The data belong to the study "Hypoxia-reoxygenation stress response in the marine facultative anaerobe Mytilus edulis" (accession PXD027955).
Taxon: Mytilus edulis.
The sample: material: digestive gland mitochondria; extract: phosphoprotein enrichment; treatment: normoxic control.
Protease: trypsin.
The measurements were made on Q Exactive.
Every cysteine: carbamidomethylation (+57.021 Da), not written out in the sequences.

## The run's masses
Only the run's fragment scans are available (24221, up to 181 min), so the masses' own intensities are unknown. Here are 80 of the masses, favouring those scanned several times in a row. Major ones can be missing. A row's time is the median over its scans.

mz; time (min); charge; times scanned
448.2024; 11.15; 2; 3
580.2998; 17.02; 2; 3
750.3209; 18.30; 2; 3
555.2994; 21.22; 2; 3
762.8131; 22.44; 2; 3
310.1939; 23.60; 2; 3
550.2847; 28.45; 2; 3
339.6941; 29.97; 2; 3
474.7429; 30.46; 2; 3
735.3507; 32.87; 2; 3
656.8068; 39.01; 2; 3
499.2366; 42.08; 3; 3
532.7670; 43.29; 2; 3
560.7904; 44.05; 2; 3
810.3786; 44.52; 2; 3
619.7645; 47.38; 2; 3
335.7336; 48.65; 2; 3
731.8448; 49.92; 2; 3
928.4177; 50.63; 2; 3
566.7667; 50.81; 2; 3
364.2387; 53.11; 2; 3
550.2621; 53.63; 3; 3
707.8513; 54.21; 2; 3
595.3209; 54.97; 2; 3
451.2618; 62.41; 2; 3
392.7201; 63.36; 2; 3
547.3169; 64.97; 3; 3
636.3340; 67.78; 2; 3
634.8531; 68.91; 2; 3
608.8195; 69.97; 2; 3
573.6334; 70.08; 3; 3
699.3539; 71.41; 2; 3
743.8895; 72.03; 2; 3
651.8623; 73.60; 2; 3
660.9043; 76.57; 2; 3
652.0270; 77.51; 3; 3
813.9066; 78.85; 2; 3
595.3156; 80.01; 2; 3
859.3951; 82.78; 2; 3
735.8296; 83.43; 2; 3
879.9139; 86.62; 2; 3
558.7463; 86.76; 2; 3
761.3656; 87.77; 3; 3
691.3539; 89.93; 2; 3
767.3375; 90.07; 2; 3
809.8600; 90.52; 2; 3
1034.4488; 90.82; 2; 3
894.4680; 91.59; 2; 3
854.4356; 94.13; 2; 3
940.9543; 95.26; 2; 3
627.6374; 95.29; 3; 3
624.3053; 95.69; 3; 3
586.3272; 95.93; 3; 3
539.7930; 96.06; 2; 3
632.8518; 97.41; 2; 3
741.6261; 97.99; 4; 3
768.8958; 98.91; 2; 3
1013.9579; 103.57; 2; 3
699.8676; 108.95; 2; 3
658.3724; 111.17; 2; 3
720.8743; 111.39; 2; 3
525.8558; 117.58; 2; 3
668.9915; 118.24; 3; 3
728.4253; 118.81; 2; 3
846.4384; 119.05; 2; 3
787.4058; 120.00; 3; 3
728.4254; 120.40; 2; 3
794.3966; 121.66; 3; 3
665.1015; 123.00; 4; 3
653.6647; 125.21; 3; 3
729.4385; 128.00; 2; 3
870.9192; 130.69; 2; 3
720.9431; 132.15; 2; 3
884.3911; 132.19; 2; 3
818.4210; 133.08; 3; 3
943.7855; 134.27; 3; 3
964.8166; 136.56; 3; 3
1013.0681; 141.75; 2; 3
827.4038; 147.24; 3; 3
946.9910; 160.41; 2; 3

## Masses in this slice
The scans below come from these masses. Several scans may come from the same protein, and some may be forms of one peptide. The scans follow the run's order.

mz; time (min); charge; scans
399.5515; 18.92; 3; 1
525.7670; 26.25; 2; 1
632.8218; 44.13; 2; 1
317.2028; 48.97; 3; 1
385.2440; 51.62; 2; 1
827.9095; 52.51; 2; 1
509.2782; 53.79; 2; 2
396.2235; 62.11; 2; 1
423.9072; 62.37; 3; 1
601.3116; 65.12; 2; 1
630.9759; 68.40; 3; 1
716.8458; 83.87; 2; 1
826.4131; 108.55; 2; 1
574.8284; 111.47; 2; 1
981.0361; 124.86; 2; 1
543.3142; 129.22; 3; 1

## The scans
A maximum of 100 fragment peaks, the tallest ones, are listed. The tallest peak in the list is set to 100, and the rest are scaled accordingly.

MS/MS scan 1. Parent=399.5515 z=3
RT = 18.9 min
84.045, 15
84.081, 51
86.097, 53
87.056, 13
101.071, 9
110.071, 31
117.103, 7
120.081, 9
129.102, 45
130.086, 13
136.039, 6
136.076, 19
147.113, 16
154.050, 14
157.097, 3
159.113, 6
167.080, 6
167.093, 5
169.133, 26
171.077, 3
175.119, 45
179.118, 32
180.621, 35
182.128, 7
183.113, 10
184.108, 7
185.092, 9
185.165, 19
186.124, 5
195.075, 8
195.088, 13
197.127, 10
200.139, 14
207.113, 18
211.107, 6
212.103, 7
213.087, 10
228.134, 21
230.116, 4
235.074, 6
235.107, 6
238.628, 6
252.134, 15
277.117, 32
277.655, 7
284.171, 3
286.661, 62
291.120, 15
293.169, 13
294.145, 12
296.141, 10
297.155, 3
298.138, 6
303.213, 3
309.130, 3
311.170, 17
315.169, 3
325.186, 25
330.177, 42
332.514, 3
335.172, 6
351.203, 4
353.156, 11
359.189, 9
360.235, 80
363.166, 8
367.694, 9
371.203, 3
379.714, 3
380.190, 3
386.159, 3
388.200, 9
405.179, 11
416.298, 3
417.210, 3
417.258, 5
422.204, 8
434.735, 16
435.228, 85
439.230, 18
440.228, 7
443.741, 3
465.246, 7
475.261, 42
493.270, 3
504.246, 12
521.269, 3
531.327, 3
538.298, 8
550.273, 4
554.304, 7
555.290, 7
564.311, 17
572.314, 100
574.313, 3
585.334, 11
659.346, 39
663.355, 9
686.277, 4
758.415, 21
Proposed sequence: NPVQVSPDGKR, near certain
Assignments:
ion	m/z
imm Q-17	84.045
imm K-17	84.081
a1	87.056
imm Q	101.071
int SP-28	157.097
int SP-18	167.080
int PV-28	169.133
y1	175.119
y3(2+)	180.621
a2	184.108
int SP	185.092
int GK	186.124
b2-17	195.075
int PV	197.127
int VQ-28	200.139
b2	212.103
int PD	213.087
int VQ	228.134
y5-18(2+)	277.655
y5(2+)	286.661
b3-17	294.145
y2	303.213
b3	311.170
int PVQ	325.186
y6(2+)	330.177
y3	360.235
y7(2+)	379.714
b4-17	422.204
y8-18(2+)	434.735
y8-17(2+)	435.228
b4	439.230
y8(2+)	443.741
y4	475.261
y9(2+)	493.270
b5-17	521.269
b5	538.298
y5-18	554.304
y5-17	555.290
y5	572.314
y6	659.346
y7	758.415

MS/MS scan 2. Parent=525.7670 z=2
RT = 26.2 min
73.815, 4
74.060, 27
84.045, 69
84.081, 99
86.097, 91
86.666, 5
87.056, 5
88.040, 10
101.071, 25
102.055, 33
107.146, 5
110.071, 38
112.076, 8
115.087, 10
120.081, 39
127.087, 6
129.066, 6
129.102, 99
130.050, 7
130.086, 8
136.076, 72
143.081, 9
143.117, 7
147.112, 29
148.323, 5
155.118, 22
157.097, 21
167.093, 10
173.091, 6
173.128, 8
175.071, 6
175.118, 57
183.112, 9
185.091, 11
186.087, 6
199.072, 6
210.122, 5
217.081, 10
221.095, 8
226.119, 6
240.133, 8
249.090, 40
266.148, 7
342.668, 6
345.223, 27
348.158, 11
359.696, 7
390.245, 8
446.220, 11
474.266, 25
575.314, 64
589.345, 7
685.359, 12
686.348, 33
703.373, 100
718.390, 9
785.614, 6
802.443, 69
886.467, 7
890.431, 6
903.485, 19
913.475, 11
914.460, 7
Proposed sequence: M(+15.99)TVQTEGIR, near certain
Assignments:
ion	m/z
imm T	74.060
imm E-18	84.045
imm L/I	86.097
imm Q	101.071
imm E	102.055
y1	175.118
b2-64	185.091
a2	221.095
b2	249.090
y3	345.223
b3	348.158
y4	474.266
y5	575.314
y6-18	685.359
y6-17	686.348
y6	703.373
y7	802.443
y8-17	886.467
y8	903.485

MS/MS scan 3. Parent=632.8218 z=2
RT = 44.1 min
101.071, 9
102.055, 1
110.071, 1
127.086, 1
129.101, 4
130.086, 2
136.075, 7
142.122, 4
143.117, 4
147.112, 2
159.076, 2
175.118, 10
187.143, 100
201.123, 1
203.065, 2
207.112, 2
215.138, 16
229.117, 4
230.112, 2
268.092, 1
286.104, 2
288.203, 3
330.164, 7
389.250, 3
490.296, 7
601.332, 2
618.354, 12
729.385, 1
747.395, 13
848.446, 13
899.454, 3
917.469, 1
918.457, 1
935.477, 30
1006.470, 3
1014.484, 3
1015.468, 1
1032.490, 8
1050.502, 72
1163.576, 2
Proposed sequence: TLDSTEQTTLR, near certain
Assignments:
ion	m/z
imm Q	101.071
imm E	102.055
y1	175.118
a2	187.143
int LD-28	201.123
int DS	203.065
b2	215.138
int LD	229.117
int QT	230.112
y2	288.203
b3	330.164
y3	389.250
y4	490.296
y5-17	601.332
y5	618.354
y6-18	729.385
y6	747.395
y7	848.446
y8-18	917.469
y8-17	918.457
y8	935.477
y9-18	1032.490
y9	1050.502
y10	1163.576

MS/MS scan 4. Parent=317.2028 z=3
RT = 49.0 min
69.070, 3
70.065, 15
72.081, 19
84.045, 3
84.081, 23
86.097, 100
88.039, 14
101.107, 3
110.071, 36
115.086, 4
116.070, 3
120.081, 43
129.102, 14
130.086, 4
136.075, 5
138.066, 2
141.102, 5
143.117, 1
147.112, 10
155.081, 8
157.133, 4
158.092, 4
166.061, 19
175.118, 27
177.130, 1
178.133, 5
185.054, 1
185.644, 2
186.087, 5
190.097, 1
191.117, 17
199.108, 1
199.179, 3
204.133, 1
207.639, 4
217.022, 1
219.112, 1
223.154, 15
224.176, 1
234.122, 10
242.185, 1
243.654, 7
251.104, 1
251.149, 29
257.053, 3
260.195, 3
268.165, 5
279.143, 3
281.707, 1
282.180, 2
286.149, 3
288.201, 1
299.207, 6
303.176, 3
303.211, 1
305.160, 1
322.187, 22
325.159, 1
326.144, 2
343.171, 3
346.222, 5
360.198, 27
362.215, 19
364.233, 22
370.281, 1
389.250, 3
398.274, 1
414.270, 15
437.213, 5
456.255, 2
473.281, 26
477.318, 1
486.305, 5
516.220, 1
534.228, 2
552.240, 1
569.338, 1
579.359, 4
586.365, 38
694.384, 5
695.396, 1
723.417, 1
Proposed sequence: LIHLLGQR, near certain
Assignments:
ion	m/z
imm Q-17	84.045
imm L/I	86.097
imm H	110.071
y1-17	158.092
y1	175.118
int GQ	186.087
a2	199.179
int IH-28	223.154
int IH	251.149
y2-17	286.149
y2	303.176
y3-17	343.171
b3-18	346.222
y3	360.198
y6(2+)	362.215
b3	364.233
y4-17	456.255
y4	473.281
b4	477.318
y5-17	569.338
y5	586.365
y6	723.417

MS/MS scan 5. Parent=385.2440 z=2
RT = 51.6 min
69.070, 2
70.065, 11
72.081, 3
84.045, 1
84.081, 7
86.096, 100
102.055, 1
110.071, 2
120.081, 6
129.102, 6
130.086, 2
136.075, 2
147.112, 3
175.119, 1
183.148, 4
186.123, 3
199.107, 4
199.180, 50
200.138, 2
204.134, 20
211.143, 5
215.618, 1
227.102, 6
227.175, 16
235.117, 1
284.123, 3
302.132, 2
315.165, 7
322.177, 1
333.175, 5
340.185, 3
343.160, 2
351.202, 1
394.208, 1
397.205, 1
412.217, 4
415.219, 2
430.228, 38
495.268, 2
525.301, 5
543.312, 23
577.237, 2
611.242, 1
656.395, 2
Proposed sequence: LILPEGK, very likely
Assignments:
ion	m/z
imm P	70.065
imm E-18	84.045
imm K-17	84.081
imm L/I	86.096
imm E	102.055
y1-18	129.102
y1-17	130.086
y1	147.112
int LP-28	183.148
y2-18	186.123
int PE-28	199.107
a2	199.180
y2	204.134
int LP	211.143
y4(2+)	215.618
int PE	227.102
b2	227.175
int PEG	284.123
y3-18	315.165
int LPE-18	322.177
y3	333.175
int LPE	340.185
int LPEG	397.205
y4-18	412.217
y4	430.228
y5-18	525.301
y5	543.312
y6	656.395

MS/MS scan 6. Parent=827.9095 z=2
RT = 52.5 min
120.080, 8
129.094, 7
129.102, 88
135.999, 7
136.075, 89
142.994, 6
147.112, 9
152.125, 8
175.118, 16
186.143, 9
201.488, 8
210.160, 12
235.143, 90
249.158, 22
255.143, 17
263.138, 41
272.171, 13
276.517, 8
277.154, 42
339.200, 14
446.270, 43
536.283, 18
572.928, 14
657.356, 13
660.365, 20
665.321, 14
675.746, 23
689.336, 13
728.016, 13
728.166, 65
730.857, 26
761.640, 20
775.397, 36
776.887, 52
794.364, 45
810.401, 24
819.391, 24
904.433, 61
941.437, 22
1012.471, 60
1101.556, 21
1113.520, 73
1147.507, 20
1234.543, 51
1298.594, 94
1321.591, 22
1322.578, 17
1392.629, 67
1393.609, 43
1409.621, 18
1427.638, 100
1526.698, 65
Proposed sequence: KVEGQTAFEETYPR, near certain
Assignments:
ion	m/z
imm F	120.080
imm Y	136.075
y1	175.118
b2-18	210.160
y2-17	255.143
y2	272.171
b3-18	339.200
y4	536.283
y5	665.321
y6	794.364
p-17(2+)	819.391
y7	941.437
y8	1012.471
y9	1113.520
y11	1298.594
y12-18	1409.621
y12	1427.638
y13	1526.698

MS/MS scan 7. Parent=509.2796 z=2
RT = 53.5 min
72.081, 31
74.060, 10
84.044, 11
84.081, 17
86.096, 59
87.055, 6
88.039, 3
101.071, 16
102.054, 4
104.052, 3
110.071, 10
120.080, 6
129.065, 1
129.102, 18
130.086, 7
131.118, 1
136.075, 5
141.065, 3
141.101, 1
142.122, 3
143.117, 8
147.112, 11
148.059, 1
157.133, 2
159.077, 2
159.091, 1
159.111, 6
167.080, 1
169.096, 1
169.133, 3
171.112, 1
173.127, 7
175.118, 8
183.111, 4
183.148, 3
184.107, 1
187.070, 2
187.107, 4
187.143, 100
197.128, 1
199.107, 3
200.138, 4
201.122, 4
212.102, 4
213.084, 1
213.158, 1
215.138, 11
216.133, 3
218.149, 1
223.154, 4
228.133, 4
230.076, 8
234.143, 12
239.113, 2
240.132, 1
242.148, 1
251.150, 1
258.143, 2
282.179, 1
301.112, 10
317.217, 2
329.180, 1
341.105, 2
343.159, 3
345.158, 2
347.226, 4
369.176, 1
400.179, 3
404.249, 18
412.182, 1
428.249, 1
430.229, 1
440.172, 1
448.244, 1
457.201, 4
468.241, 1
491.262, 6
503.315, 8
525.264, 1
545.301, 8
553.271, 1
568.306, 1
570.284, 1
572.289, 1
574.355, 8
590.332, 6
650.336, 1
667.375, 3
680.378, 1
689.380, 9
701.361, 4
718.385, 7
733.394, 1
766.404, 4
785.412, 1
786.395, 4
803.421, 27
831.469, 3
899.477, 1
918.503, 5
Proposed sequence: TLNDAVGLSK, near certain
Assignments:
ion	m/z
imm V	72.081
a1	74.060
imm K-17	84.081
imm L/I	86.096
imm N	87.055
imm D	88.039
y1-18	129.102
y1-17	130.086
int AV-28	143.117
y1	147.112
int DA-28	159.077
int AV	171.112
int LS-28	173.127
int LS-18	183.111
int DA	187.070
a2	187.143
b2-18	197.128
int LN-28	200.138
int LS	201.122
b2	215.138
y2-18	216.133
int LN	228.133
int ND	230.076
y2	234.143
int GLS-18	240.132
int GLS	258.143
int NDA	301.112
b3	329.180
int LND	343.159
y3	347.226
int NDAV	400.179
y4	404.249
y5	503.315
y6	574.355
y7	689.380
b8-18	766.404
y8-18	785.412
y8-17	786.395
y8	803.421
y9-17	899.477

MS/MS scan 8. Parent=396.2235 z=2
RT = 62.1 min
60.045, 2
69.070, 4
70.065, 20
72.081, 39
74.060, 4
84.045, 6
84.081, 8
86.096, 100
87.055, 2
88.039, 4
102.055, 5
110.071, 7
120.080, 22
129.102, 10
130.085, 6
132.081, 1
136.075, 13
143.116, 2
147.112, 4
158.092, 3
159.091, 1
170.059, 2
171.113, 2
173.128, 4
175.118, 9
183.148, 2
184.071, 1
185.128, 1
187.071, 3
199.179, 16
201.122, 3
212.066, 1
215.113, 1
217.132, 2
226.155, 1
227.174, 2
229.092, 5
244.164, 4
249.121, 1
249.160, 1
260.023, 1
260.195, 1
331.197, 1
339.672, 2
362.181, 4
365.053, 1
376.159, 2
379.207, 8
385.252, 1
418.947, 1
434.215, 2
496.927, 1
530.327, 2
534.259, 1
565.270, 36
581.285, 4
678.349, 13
Proposed sequence: ILGEFGR, toss-up
Assignments:
ion	m/z
imm E-18	84.045
imm L/I	86.096
imm E	102.055
imm F	120.080
int LG-28	143.116
y1-17	158.092
int LG	171.113
y1	175.118
int GE	187.071
a2	199.179
y2-17	215.113
b2	227.174
y3-17	362.181
y3	379.207
y5	565.270
y6	678.349

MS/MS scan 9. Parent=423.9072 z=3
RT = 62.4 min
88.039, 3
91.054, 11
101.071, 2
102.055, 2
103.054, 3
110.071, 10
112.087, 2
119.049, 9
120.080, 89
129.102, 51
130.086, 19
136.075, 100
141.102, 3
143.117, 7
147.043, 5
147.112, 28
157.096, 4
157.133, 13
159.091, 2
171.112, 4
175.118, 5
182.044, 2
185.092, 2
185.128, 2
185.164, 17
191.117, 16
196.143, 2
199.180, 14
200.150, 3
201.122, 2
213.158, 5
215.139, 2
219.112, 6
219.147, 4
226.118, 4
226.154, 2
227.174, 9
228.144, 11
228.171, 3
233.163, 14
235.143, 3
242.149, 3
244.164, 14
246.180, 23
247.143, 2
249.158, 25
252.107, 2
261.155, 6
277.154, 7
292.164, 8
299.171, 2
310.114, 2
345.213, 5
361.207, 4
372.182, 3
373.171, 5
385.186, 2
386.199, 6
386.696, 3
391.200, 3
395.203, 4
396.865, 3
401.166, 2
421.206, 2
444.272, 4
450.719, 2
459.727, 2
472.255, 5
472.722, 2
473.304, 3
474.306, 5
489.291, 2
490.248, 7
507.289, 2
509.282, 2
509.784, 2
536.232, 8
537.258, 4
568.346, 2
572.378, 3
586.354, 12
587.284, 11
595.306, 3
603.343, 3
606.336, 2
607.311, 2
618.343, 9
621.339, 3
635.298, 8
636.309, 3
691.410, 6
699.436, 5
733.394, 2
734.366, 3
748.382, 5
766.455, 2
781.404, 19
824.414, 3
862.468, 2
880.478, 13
Proposed sequence: YLLVYKEDVK, near certain
Assignments:
ion	m/z
imm D	88.039
imm E	102.055
y1-18	129.102
y1-17	130.086
imm Y	136.075
y1	147.112
y2-18	228.171
y2	246.180
a2	249.158
b2	277.154
y3	361.207
int KED	373.171
int YKE	421.206
y4	490.248
int YKED	536.232
y5	618.343
y6	781.404
y7-18	862.468
y7	880.478

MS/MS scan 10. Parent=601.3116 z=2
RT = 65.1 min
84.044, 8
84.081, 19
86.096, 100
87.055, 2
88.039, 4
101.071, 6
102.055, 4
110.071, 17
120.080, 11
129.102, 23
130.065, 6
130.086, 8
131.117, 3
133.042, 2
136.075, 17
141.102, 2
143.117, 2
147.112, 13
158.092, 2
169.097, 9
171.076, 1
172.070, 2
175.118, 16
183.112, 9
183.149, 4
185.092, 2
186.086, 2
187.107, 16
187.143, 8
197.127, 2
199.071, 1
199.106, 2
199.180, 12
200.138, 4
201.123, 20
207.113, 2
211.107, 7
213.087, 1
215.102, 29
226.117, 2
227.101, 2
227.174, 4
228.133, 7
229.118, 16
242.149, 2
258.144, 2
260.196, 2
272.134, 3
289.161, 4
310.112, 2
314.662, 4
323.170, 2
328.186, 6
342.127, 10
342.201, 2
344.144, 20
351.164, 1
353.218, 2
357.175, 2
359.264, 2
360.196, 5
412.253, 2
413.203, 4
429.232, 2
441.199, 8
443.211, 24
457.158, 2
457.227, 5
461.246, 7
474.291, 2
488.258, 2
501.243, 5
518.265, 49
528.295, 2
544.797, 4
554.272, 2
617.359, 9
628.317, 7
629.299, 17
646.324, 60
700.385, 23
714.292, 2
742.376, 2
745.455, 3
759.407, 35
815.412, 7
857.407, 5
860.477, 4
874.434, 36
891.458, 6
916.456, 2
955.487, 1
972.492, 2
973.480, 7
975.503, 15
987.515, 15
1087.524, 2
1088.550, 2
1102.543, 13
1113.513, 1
Proposed sequence: VDLDIQGTANR, near certain
Assignments:
ion	m/z
imm Q-17	84.044
imm L/I	86.096
imm N	87.055
imm D	88.039
imm Q	101.071
y1-17	158.092
y1	175.118
int QG	186.086
a2	187.107
int DL-28	201.123
b2	215.102
int DL	229.118
int IQ	242.149
y2-17	272.134
y2	289.161
y6-18(2+)	314.662
b3	328.186
int LDI	342.201
int DLD	344.144
int DIQ	357.175
y3	360.196
b4	443.211
int DLDI	457.227
y4	461.246
y5-17	501.243
y5	518.265
y6-18	628.317
y6-17	629.299
y6	646.324
y7-17	742.376
y7	759.407
y8-17	857.407
y8	874.434
y9	987.515
y10	1102.543

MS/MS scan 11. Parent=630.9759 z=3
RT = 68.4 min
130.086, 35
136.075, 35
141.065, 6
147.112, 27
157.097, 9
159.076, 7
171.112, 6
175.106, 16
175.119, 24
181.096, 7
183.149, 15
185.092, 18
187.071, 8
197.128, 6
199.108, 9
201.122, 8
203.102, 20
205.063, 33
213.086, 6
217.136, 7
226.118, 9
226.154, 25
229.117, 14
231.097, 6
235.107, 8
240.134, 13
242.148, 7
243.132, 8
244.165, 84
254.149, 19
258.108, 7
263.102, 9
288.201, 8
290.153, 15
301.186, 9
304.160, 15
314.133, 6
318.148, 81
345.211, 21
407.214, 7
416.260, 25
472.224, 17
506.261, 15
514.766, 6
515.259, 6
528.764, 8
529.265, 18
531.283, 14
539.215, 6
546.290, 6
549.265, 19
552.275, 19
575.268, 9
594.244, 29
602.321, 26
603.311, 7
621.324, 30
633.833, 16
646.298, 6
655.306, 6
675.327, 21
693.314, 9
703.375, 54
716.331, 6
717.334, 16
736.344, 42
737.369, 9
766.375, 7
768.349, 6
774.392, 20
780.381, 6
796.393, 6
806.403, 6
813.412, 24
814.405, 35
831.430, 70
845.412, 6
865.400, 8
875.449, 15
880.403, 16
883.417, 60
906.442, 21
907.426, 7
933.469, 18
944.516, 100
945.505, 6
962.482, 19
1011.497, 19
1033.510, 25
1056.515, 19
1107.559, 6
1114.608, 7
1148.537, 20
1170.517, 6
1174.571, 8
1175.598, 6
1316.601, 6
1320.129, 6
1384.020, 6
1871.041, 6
Proposed sequence: TTEKDAAYKFDFETPK, near certain
Assignments:
ion	m/z
y1-17	130.086
imm Y	136.075
y1	147.112
a2	175.106
b2-18	185.092
b2	203.102
y2-18	226.154
y4-17(2+)	229.117
y2	244.165
int DAA	258.108
b3-18	314.133
y3	345.211
y8(2+)	506.261
b5	575.268
y5-18	603.311
y5	621.324
b6	646.298
y12(2+)	716.331
b7	717.334
y6	736.344
y13(2+)	780.381
y7-18	865.400
b8	880.403
y7	883.417
y8	1011.497
y9	1174.571
Another precursor seems to contribute: IDASTVEIEER (2+), giving y1 175.119, y2 304.160, y5 675.327, y6 774.392, y9 1033.510, y10 1148.537

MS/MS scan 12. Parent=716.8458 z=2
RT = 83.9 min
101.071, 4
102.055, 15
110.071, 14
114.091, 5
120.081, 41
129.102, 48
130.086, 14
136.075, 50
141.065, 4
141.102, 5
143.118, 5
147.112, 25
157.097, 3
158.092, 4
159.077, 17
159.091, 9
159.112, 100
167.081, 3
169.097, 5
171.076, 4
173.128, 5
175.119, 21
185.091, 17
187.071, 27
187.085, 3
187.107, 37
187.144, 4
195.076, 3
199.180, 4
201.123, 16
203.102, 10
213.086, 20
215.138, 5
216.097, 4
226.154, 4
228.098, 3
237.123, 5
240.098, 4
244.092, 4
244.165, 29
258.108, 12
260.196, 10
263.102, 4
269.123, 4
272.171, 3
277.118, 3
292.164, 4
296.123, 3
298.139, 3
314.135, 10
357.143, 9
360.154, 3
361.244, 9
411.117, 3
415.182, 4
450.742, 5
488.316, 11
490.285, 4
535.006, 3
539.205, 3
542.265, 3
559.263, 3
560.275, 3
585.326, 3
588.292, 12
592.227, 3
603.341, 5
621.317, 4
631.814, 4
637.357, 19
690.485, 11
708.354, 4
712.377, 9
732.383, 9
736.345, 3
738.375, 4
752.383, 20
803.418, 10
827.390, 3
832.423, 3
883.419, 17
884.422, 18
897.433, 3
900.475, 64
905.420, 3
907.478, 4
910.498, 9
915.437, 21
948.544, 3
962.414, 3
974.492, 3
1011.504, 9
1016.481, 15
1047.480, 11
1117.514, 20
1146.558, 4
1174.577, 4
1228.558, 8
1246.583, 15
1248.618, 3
Proposed sequence: DAAYKFDFETPK with an M+1 precursor, near certain
Assignments:
ion	m/z
imm E	102.055
imm F	120.081
y1-18	129.102
y1-17	130.086
imm Y	136.075
y1	147.112
a2	159.077
b2	187.071
y2-18	226.154
b3-18	240.098
y2	244.165
b3	258.108
y5	621.317
y6	736.345
y7	883.419
y7 iso1	884.422
y8	1011.504
y9	1174.577

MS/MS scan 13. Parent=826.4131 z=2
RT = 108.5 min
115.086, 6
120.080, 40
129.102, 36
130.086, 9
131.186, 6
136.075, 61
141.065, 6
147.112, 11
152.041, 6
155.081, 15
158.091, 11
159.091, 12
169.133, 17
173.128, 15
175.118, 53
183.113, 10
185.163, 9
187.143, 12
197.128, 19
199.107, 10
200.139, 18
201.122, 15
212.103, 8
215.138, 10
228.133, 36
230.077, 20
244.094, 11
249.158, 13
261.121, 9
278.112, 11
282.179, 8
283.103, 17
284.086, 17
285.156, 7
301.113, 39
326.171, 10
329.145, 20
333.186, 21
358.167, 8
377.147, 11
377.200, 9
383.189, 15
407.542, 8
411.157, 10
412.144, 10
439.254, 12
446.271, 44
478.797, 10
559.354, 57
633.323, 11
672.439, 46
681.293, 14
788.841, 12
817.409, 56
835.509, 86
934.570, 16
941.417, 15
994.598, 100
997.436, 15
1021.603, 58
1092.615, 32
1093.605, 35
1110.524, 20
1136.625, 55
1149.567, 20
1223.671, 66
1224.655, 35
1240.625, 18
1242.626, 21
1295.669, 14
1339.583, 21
Proposed sequence: QGDQSDSVYIILTGR, very likely
Assignments:
ion	m/z
imm Y	136.075
a2	158.091
y1	175.118
int LT-28	187.143
int LT-18	197.128
int LT	215.138
int DQ	244.094
b3-18	283.103
b3-17	284.086
b3	301.113
y3	333.186
b4-18	411.157
b4-17	412.144
y4	446.271
y5	559.354
y6	672.439
p-18(2+)	817.409
y8	934.570
y9	1021.603
y10	1136.625

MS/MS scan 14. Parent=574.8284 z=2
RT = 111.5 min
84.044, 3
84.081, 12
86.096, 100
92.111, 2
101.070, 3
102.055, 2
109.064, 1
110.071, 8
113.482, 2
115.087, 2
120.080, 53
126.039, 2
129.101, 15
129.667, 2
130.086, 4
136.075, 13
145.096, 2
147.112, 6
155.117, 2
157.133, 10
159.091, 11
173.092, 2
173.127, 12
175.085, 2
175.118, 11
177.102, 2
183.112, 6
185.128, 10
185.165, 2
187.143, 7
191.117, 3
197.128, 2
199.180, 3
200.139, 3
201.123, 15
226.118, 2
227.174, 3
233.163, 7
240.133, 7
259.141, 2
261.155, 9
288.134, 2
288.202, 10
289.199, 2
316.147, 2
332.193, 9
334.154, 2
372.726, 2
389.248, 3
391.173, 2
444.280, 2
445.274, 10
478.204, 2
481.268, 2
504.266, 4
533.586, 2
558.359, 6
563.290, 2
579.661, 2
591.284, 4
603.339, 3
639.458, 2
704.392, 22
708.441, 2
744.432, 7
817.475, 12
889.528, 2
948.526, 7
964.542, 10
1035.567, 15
Proposed sequence: ISGFWLLANK, near certain
Assignments:
ion	m/z
imm K-17	84.081
imm L/I	86.096
imm F	120.080
y1-18	129.101
y1-17	130.086
y1	147.112
int LA-28	157.133
imm W	159.091
a2	173.127
b2-18	183.112
int LA	185.128
int LL-28	199.180
b2	201.123
int LL	227.174
b3-18	240.133
y2	261.155
y3	332.193
int FW	334.154
y6(2+)	372.726
int GFW	391.173
y4	445.274
int SGFW	478.204
y5	558.359
b5	591.284
y6	744.432
b7	817.475
y8	948.526
y9	1035.567

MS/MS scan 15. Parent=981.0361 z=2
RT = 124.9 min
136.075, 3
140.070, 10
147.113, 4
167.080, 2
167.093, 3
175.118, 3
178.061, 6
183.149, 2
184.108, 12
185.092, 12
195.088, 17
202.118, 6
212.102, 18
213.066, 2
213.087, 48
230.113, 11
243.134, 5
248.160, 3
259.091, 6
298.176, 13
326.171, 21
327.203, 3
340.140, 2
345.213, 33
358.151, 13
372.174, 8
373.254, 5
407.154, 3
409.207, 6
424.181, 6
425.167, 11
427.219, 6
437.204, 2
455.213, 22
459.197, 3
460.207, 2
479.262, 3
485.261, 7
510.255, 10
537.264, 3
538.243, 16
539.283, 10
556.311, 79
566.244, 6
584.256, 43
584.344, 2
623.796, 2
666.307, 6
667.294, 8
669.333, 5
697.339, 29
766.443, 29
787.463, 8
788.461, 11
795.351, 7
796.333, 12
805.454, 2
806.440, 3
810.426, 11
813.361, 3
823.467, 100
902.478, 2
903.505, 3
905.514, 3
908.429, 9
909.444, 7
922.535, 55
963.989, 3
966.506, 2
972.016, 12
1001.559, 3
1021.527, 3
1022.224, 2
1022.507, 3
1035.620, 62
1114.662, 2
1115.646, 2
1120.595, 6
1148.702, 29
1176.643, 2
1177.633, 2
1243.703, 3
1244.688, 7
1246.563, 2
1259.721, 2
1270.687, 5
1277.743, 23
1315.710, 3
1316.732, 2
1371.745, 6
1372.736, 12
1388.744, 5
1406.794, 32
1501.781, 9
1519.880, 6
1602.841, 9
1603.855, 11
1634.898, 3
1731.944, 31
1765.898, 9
Proposed sequence: QTPDIEEIIVGPLPNPTK, near certain
Assignments:
ion	m/z
y1	147.113
a2	202.118
b2-18	212.102
b2-17	213.087
b2	230.113
int IE	243.134
y2	248.160
int EE	259.091
int PDI	326.171
y3-18	327.203
y3	345.213
int IEE	372.174
b4-18	424.181
b4-17	425.167
int TPDI	427.219
int PDIE	455.213
int IEEI	485.261
b5-18	537.264
y5-17	539.283
y5	556.311
int PDIEE	584.256
b6-18	666.307
b6-17	667.294
int PDIEEI	697.339
y7	766.443
b7-18	795.351
b7-17	796.333
y8-18	805.454
y8-17	806.440
b7	813.361
y8	823.467
y9-17	905.514
b8-18	908.429
y9	922.535
b9-18	1021.527
b9-17	1022.507
y10	1035.620
b10-18	1120.595
y11	1148.702
y12	1277.743
y13	1406.794
y14	1519.880
y15	1634.898
y16	1731.944
Another precursor seems to contribute: GHYTEGAELVDSVLDVVR (2+), giving y1 175.118, b2 195.088, b3 358.151, y3 373.254, b4 459.197, y7 787.463, y9 1001.559, y13 1371.745

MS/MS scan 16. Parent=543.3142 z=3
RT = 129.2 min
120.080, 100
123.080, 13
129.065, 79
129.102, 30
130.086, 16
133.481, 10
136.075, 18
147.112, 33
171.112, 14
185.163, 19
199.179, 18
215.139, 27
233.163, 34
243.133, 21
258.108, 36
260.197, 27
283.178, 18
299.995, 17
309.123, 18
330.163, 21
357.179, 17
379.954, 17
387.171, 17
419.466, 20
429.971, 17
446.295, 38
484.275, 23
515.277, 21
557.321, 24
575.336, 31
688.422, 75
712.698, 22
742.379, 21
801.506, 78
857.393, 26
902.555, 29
Proposed sequence: GAELINQTLIESVLK, near certain
Assignments:
ion	m/z
b2	129.065
y1-18	129.102
y1-17	130.086
y1	147.112
y4-17(2+)	215.139
int EL	243.133
b3	258.108
y2	260.197
int IES	330.163
y4	446.295
b5	484.275
y5-18	557.321
y5	575.336
y6	688.422
y7	801.506
y8	902.555

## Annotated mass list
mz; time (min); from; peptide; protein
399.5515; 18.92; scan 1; NPVQVSPDGKR; Amine oxidase (A0A8S3TAR4)
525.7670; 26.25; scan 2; M(+15.99)TVQTEGIR; PIEZO1_2 (A0A8S3RFI7)
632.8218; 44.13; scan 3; TLDSTEQTTLR; PIEZO1_2 (A0A8S3RFI7)
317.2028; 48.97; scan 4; LIHLLGQR; lysophospholipase (A0A8S3REG6)
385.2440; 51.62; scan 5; LILPEGK; Amine oxidase (A0A8S3TAR4)
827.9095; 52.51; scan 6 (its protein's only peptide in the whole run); KVEGQTAFEETYPR; Protein SSUH2 homolog (A0A8S3QBH7) (rests on one peptide)
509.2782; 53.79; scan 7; TLNDAVGLSK; PIEZO1_2 (A0A8S3RFI7)
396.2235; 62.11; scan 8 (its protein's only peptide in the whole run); ILGEFGR (only a guess); SLC22A4_5 (A0A8S3UDB3), if the peptide is right (rests on one peptide)
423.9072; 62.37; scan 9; YLLVYKEDVK; Amine oxidase (A0A8S3TAR4)
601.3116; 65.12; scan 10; VDLDIQGTANR; Amine oxidase (A0A8S3TAR4)
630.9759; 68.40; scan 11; TTEKDAAYKFDFETPK; Amine oxidase (A0A8S3TAR4)
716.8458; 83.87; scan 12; DAAYKFDFETPK with an M+1 precursor; Amine oxidase (A0A8S3TAR4)
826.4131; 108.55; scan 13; QGDQSDSVYIILTGR; lysophospholipase (A0A8S3REG6)
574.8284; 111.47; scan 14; ISGFWLLANK; lysophospholipase (A0A8S3REG6)
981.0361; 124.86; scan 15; QTPDIEEIIVGPLPNPTK; Amine oxidase (A0A8S3TAR4)
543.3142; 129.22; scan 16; GAELINQTLIESVLK; PIEZO1_2 (A0A8S3RFI7)

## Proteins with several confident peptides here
- Scans 1, 5, 9, 10, 11, 12 and 15: 7 peptides of Amine oxidase (MEDL_41478, A0A8S3TAR4). These scans cover residues 7-24, 190-200, 408-418, 452-477 and 498-504 of its 663 residues.
- Scans 2, 3, 7 and 16: 4 peptides of PIEZO1_2 (MEDL_21209, A0A8S3RFI7). These scans cover residues 566-580, 1315-1323, 1416-1426 and 1460-1469 of its 1623 residues.
- Scans 4, 13 and 14: 3 peptides of lysophospholipase (MEDL_19568, A0A8S3REG6). These scans cover residues 93-107, 176-183 and 553-562 of its 625 residues.